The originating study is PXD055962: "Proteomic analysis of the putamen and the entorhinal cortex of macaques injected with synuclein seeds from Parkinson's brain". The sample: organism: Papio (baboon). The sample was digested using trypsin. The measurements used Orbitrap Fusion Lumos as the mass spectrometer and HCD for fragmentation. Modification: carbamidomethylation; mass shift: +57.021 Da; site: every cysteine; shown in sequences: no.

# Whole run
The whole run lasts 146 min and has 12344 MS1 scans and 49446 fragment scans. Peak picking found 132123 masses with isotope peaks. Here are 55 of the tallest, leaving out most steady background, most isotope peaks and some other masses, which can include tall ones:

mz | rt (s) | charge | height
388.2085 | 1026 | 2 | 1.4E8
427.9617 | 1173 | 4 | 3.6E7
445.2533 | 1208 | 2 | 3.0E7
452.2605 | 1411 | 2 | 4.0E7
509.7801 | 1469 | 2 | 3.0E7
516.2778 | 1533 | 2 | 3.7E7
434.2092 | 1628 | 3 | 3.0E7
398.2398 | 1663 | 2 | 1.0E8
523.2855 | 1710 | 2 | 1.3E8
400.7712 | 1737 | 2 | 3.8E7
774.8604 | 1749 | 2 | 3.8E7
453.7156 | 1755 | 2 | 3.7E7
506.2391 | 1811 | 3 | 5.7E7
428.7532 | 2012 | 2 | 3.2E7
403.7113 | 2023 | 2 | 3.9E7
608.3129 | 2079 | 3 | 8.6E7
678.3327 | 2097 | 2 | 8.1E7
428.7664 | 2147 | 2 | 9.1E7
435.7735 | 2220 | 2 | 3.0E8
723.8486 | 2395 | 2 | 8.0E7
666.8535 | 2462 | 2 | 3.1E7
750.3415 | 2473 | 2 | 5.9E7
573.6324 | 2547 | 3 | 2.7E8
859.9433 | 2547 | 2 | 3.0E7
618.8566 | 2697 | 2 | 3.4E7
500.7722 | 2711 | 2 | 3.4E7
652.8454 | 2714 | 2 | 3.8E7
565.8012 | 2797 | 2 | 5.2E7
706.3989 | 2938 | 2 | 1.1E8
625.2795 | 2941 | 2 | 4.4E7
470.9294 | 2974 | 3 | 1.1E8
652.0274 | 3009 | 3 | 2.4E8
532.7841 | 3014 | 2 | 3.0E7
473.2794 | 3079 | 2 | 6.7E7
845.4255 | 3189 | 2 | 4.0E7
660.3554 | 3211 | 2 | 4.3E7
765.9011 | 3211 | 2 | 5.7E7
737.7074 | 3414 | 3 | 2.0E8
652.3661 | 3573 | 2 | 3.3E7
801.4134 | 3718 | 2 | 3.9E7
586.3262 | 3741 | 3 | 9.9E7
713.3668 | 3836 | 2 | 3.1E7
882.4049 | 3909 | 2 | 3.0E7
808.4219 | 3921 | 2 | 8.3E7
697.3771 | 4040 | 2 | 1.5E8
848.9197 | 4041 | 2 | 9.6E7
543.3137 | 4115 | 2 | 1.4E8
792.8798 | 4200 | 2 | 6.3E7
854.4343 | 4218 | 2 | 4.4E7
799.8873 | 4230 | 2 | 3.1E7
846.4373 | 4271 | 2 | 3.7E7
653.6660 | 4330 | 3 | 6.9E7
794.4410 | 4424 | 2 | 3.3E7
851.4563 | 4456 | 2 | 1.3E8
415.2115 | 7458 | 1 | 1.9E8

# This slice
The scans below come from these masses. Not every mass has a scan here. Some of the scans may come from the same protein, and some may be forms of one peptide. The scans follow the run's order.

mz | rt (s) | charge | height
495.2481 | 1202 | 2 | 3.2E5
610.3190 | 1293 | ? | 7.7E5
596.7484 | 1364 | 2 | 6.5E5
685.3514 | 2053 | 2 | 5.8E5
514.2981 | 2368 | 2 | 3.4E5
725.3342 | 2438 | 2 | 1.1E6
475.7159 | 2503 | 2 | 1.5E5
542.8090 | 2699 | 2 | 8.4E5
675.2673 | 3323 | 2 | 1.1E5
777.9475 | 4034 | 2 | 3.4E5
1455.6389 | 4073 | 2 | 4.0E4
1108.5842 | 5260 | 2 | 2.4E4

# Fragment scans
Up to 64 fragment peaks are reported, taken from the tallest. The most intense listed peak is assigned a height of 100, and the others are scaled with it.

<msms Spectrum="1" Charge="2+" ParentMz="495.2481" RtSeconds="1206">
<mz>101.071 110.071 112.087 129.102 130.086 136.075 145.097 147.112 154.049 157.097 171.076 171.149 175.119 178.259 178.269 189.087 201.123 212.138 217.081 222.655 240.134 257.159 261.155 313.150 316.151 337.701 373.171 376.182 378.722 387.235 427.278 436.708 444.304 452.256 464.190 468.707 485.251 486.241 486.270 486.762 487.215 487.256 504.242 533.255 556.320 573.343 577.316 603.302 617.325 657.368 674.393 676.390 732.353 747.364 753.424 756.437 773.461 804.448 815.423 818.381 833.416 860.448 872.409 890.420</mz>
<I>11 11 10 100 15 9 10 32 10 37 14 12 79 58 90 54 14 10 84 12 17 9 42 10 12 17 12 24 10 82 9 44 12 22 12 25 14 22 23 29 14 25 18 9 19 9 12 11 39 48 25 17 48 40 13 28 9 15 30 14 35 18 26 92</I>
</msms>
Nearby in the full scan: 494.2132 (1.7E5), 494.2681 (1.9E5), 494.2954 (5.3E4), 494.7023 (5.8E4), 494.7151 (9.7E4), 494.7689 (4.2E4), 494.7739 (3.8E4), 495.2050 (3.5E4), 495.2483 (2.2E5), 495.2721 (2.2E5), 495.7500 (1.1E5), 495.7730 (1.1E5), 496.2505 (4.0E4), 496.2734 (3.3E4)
Peptide call: VGTDIQDNK - confident, 99%
Source protein: Farnesyl pyrophosphate synthase (FDPS, A0A2I3MV48, Papio anubis)
Identified fragments:
mz,ion
129.102,a2
890.420,y8
732.353,y6
436.708,y8-H2O++
261.155,y2
617.325,y5
157.097,b2
147.112,y1
872.409,y8-H2O
376.182,y3
486.241,parent-H2O++
504.242,y4
240.134,b3-H2O
130.086,y1-NH3
487.215,y4-NH3
373.171,b4
101.071,imm Q

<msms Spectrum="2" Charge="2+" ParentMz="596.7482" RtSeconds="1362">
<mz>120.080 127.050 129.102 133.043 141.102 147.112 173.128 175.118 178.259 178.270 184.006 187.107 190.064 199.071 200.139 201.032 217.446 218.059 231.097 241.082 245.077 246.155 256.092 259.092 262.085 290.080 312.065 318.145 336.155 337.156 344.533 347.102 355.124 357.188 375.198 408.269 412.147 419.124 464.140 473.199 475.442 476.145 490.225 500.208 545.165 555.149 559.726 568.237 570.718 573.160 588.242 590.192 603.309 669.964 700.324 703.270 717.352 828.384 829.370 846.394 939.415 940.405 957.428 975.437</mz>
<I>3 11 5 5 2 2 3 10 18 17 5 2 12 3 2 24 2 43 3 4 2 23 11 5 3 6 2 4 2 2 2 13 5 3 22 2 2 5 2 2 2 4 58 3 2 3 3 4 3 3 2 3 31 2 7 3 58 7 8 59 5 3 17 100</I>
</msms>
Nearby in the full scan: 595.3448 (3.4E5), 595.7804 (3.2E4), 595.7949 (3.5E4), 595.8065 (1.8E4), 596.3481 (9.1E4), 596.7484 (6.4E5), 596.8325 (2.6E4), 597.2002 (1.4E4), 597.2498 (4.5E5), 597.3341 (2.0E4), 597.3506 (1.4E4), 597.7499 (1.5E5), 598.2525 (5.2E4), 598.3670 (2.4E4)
Peptide call: GCEENLDEAR - confident, 99%
Source protein: Alpha-adducin (ADD1, A0A096NZ36, Papio anubis)
Identified fragments:
mz,ion
975.437,y8
846.394,y7
490.225,y4
717.352,y6
218.059,b2
603.309,y5
246.155,y2
375.198,y3
957.428,y8-H2O
347.102,b3
190.064,a2
175.118,y1
829.370,y7-NH3
828.384,y7-H2O
700.324,y6-NH3
290.080,internal CE
259.092,internal EE
419.124,internal CEE
133.043,imm C(cam)
476.145,b4
241.082,internal EE-H2O
568.237,y9++
573.160,b5-NH3
559.726,y9-NH3++
357.188,y3-H2O
703.270,b6
262.085,internal CE-CO
231.097,internal EE-CO
590.192,b5
473.199,y4-NH3
245.077,internal DE

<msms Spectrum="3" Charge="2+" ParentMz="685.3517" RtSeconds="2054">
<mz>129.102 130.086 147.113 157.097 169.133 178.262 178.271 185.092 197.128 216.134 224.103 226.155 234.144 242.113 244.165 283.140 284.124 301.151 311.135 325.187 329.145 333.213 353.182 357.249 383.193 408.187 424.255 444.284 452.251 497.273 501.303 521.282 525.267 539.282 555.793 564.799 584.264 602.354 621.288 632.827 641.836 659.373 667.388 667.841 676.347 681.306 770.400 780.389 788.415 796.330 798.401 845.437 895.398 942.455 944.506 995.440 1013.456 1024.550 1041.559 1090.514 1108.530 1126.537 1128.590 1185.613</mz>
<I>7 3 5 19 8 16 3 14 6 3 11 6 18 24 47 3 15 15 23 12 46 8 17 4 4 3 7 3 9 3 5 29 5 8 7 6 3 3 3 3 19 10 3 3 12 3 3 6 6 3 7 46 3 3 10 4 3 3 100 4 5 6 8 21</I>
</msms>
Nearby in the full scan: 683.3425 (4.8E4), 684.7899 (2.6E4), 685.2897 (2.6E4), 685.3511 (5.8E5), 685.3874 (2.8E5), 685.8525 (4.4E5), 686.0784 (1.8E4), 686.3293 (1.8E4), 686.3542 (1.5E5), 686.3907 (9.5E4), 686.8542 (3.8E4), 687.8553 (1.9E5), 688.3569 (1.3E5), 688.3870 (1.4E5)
Peptide call: SPGSPVGEGTGSLPK - confident, 99%
Source protein: Alpha-adducin (ADD1, A0A096NZ36, Papio anubis)
Identified fragments:
mz,ion
1041.559,y11
244.165,y2
845.437,y9
329.145,b4
521.282,y11++
242.113,b3
311.135,b4-H2O
1185.613,y13
157.097,a2
641.836,y14++
301.151,a4
185.092,b2
676.347,parent-H2O++
224.103,b3-H2O
944.506,y10
659.373,y7
169.133,internal PV-CO
1128.590,y12
129.102,y1-H2O
555.793,y12-H2O++
788.415,y8
226.155,y2-H2O
564.799,y12++
1126.537,b13
197.128,internal PV
525.267,b6
147.113,y1
1108.530,b13-H2O
501.303,y5
383.193,internal PVGE
357.249,y3
995.440,b12-H2O
632.827,y14-H2O++
497.273,a6
602.354,y6
1013.456,b12
408.187,b5-H2O
444.284,y4
770.400,y8-H2O
130.086,y1-NH3

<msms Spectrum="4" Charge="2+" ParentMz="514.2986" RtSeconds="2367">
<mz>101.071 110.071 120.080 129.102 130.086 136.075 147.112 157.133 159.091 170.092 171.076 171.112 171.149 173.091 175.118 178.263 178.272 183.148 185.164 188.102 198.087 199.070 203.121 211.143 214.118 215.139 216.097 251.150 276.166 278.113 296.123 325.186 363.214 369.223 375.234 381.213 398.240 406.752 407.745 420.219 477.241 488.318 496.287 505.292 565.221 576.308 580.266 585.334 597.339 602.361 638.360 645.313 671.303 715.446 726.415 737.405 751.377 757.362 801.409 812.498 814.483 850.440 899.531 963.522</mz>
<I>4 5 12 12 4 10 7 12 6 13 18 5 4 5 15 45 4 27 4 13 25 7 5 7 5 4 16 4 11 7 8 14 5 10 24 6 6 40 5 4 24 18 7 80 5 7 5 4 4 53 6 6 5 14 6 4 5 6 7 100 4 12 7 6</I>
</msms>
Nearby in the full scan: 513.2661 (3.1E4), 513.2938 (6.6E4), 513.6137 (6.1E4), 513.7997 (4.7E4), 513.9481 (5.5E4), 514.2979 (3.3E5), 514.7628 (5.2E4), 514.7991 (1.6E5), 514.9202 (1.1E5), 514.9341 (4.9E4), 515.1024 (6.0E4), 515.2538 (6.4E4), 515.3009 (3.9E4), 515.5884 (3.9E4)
Peptide call: QSPINIVTR - confident, 99%
Source protein: Carbonic anhydrase (CA4, A0A096P503, Papio anubis)
Identified fragments:
mz,ion
812.498,y7
505.292,parent-H2O++
602.361,y5
406.752,y7++
183.148,internal PI-CO
198.087,b2-H2O
375.234,y3
488.318,y4
216.097,b2
175.118,y1
715.446,y6
325.186,internal PIN
188.102,a2
276.166,y2
296.123,b3-NH3
211.143,internal PI
899.531,y8
199.070,b2-NH3
398.240,y7-NH3++
585.334,y5-NH3
101.071,a1

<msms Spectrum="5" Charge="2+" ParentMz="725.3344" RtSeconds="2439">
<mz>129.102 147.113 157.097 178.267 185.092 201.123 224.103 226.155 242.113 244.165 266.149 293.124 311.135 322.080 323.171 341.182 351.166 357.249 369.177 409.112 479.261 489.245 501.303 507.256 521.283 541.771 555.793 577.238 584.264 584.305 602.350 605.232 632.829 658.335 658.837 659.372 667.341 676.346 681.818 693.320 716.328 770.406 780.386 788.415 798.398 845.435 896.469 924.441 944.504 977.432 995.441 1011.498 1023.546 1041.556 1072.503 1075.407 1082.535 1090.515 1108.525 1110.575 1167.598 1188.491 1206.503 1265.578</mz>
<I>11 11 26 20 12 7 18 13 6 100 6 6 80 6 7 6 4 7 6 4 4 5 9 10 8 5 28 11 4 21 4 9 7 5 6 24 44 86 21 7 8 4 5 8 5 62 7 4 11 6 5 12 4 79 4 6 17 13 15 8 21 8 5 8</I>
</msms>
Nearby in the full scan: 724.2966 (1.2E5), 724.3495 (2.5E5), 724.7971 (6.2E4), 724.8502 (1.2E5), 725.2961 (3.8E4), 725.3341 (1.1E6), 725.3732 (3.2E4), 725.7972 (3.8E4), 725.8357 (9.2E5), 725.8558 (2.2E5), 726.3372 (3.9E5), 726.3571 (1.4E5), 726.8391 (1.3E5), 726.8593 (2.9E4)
Against scan 3, the neutral mass is about 79.97 Da heavier. The peaks in common include that scan's y5, y6, y7, y8, y9, y10, y11 and y11++. Shifted by that mass, divided by the ion's charge: scan 3's b4 to 409.112, b6 to 605.232, b13 to 1206.503, y13 to 1265.578, y14++ to 681.818.
Peptide call: SPGS(+79.97)PVGEGTGSLPK - confident, 99%
Source protein: Alpha-adducin (ADD1, A0A096NZ36, Papio anubis)
Identified fragments:
mz,ion
244.165,y2
676.346,parent-H3PO4++
311.135,b4-H3PO4
1041.556,y11
845.435,y9
555.793,y12-H3PO4++
157.097,a2
659.372,y7
1167.598,y13-H3PO4
584.305,y13-H3PO4++
681.818,y14++
224.103,b3-H2O
1108.525,b13-H3PO4
226.155,y2-H2O
185.092,b2
944.504,y10
147.113,y1
129.102,y1-H2O
577.238,a6
507.256,b6-H3PO4
605.232,b6
501.303,y5
1188.491,b13-H2O
1265.578,y13
521.283,y11++
1110.575,y12-H3PO4
788.415,y8
716.328,parent-H2O++
632.829,y14-H3PO4++
357.249,y3
693.320,b8-H3PO4
201.123,internal SL
1075.407,b12-H2O
242.113,b3
322.080,internal PGS(+79.97)
1206.503,b13
995.441,b12-H3PO4
1023.546,y11-H2O
770.406,y8-H2O
409.112,b4
602.350,y6

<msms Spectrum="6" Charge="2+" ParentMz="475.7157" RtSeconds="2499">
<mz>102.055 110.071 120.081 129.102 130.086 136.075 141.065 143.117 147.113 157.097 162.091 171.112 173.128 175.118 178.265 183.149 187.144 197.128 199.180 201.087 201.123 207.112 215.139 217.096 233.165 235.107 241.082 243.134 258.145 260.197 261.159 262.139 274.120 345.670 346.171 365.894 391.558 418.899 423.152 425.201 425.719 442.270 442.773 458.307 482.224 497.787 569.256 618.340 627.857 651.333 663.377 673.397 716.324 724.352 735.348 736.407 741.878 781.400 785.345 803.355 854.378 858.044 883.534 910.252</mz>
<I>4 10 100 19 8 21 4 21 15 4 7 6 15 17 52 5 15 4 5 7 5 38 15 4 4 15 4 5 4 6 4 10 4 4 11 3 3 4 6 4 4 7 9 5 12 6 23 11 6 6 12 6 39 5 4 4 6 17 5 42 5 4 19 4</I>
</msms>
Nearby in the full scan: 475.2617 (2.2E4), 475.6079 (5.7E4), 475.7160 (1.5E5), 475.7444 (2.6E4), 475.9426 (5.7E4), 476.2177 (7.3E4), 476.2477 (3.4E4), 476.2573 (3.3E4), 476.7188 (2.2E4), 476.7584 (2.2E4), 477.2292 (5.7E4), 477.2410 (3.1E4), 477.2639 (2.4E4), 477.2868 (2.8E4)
Peptide call: FSFSGYDK - confident, 99%
Source protein: Carbonic anhydrase (CA4, A0A096P503, Papio anubis)
Identified fragments:
mz,ion
120.081,imm F
803.355,y7
716.324,y6
207.112,a2
569.256,y5
136.075,imm Y
129.102,y1-H2O
147.113,y1
235.107,b2
482.224,y4
262.139,y2
130.086,y1-NH3
423.152,internal SGYD
785.345,y7-H2O
217.096,b2-H2O
425.201,y3

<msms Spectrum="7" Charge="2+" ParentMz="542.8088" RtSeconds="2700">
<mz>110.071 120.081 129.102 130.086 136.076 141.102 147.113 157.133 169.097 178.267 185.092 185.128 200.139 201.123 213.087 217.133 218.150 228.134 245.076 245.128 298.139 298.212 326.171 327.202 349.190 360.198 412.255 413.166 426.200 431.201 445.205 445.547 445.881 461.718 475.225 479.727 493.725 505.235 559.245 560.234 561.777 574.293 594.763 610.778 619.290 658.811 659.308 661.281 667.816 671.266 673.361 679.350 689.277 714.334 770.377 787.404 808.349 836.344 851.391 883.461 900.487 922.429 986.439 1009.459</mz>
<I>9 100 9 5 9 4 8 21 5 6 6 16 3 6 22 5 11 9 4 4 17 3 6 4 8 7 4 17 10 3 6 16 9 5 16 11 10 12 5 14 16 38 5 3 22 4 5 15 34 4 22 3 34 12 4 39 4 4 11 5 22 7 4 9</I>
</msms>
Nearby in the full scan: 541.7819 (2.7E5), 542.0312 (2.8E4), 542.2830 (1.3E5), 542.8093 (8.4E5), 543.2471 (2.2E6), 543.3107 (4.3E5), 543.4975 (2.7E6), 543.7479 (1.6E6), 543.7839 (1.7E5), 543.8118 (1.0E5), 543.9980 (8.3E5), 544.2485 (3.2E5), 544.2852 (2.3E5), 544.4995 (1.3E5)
Peptide call: ALLNVVDNAR - confident, 99%
Source protein: 5'-3' exonuclease PLD3 (PLD3, A0A0A0MUV5, Papio anubis)
Identified fragments:
mz,ion
787.404,y7
574.293,y5
900.487,y8
673.361,y6
157.133,a2
185.128,b2
475.225,y4
360.198,y3
883.461,y8-NH3
770.377,y7-NH3
412.255,b4
327.202,internal LNV
298.212,b3
Probable second peptide in the scan: FPAEDEFPDLSAHNNHMAK/4 at m/z 543.25, with y1 147.113, y2 218.150, b2 245.128, y3 349.190, b4 445.205, b5 560.234, b6 689.277, y6 714.334, b7 836.344, y7 851.391, y8 922.429, y9 1009.459

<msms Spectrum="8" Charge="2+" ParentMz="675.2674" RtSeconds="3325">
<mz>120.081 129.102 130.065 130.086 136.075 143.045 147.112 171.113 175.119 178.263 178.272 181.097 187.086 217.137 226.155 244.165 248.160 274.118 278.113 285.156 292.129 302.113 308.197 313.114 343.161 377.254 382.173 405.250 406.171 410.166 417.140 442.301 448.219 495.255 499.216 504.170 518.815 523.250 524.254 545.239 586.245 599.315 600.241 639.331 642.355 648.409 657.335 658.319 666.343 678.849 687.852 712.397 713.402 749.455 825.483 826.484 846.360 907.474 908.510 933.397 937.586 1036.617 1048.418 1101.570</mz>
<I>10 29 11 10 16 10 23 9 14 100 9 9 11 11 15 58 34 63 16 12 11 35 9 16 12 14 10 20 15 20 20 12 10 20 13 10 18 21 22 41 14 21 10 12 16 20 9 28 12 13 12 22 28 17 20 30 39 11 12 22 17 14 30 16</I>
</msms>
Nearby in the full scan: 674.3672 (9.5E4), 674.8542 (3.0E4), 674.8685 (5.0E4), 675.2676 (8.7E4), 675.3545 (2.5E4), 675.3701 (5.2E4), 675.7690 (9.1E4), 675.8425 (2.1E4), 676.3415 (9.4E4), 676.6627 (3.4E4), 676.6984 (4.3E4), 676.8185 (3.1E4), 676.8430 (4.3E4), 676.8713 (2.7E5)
Peptide call: DWDSPYSHDLD - confident, 99%
Source protein: 5'-3' exonuclease PLD3 (PLD3, A0A0A0MUV5, Papio anubis)
Identified fragments:
mz,ion
274.118,a2
846.360,y7
302.113,b2
1048.418,y9
933.397,y8
417.140,b3
136.075,imm Y
586.245,y5
499.216,y4
600.241,internal PYSHD
504.170,b4

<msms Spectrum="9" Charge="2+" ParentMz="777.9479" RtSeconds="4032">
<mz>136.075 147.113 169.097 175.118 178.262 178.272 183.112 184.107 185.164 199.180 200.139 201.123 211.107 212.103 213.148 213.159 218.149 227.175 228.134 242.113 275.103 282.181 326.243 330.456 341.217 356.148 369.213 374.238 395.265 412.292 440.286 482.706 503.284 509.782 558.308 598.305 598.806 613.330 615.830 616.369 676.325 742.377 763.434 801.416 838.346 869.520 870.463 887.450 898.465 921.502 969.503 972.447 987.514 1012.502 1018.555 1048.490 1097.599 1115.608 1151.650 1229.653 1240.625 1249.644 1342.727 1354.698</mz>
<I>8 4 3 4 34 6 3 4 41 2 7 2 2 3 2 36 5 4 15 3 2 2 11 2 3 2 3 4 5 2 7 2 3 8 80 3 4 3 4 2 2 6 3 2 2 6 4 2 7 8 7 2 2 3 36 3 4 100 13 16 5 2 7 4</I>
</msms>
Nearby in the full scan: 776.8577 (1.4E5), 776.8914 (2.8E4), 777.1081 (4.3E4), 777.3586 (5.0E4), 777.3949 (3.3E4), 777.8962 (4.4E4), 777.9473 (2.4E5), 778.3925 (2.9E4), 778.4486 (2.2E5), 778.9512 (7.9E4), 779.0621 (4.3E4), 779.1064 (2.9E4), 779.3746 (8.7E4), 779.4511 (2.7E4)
Peptide call: VILNPPGTFLEGVAK - confident, 99%
Source protein: NADH dehydrogenase [ubiquinone] 1 alpha subcomplex subunit 11 (NDUFA11, A0A0A0MU92, Papio anubis)
Identified fragments:
mz,ion
1115.608,y11
558.308,y11++
185.164,a2
1018.555,y10
213.159,b2
1229.653,y12
228.134,internal LN
326.243,b3
921.502,y9
509.782,y10++
1342.727,y13
200.139,y2-H2O
440.286,b4
218.149,y2
374.238,y4
1097.599,y11-H2O
184.107,internal NP-CO
147.113,y1
227.175,internal IL
503.284,y5
763.434,y7
341.217,internal ILN
613.330,internal PPGTFL
212.103,internal NP
199.180,internal IL-CO
412.292,a4
616.369,y6
201.123,y2-NH3

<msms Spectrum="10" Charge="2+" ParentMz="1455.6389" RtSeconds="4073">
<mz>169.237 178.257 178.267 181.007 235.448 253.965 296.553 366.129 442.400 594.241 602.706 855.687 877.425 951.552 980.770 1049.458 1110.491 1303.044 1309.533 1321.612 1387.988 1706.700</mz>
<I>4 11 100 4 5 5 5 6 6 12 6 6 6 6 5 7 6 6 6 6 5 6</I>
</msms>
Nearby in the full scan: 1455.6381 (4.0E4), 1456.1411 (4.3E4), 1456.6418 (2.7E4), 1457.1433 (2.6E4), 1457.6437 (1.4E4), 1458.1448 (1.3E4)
Peptide call: YSDVEVPASVTGYSFGSDGDSGTCSPLR - tentative, 60%
Source protein: Alpha-adducin (ADD1, A0A096NZ36, Papio anubis), if the peptide is right
Identified fragments:
mz,ion
594.241,b5
1049.458,y10
877.425,y8
366.129,b3
1321.612,y26-H2O++

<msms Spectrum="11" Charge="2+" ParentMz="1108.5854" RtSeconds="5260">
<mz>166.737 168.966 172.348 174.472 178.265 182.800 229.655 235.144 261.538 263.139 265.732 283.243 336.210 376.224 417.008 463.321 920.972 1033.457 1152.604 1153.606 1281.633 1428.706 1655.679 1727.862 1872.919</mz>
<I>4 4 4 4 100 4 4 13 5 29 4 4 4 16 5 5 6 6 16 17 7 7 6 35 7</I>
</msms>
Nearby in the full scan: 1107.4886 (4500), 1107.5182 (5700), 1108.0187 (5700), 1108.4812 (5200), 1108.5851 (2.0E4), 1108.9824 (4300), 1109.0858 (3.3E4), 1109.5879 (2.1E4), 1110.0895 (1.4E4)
Peptide call: YVIIPTTFEPGYTGEFLLR - fairly confident, 90%
Source protein: Calpain-5 (CAPN5, A0A096N342, Papio anubis)
Identified fragments:
mz,ion
1727.862,y15
263.139,b2
1153.606,y10 isotope
1152.604,y10
376.224,b3
235.144,a2
1428.706,y12
1281.633,y11
920.972,y16++

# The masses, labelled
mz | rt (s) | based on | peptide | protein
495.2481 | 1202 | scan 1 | VGTDIQDNK | FDPS
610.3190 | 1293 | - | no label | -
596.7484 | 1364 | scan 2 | GCEENLDEAR | ADD1
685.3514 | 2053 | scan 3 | SPGSPVGEGTGSLPK | ADD1
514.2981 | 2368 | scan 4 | QSPINIVTR | CA4
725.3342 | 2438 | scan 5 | SPGS(+79.97)PVGEGTGSLPK | ADD1
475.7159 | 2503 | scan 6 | FSFSGYDK | CA4
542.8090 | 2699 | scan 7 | ALLNVVDNAR | PLD3
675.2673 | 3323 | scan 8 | DWDSPYSHDLD | PLD3
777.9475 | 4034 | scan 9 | VILNPPGTFLEGVAK | NDUFA11
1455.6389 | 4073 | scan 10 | YSDVEVPASVTGYSFGSDGDSGTCSPLR (uncertain) | ADD1, if the peptide is right
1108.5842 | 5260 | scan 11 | YVIIPTTFEPGYTGEFLLR | CAPN5

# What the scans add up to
- Scans 2, 3 and 5: 2 peptides of Alpha-adducin (ADD1, A0A096NZ36, Papio anubis). These scans cover residues 355-369 and 616-625 of its 768 residues. Scan 10 may belong here too.
- Scans 4 and 6: 2 peptides of Carbonic anhydrase (CA4, A0A096P503, Papio anubis). These scans cover residues 156-164 and 175-182 of its 417 residues.
- Scans 7 and 8: 2 peptides of 5'-3' exonuclease PLD3 (PLD3, A0A0A0MUV5, Papio anubis). These scans cover residues 310-319 and 467-477 of its 490 residues.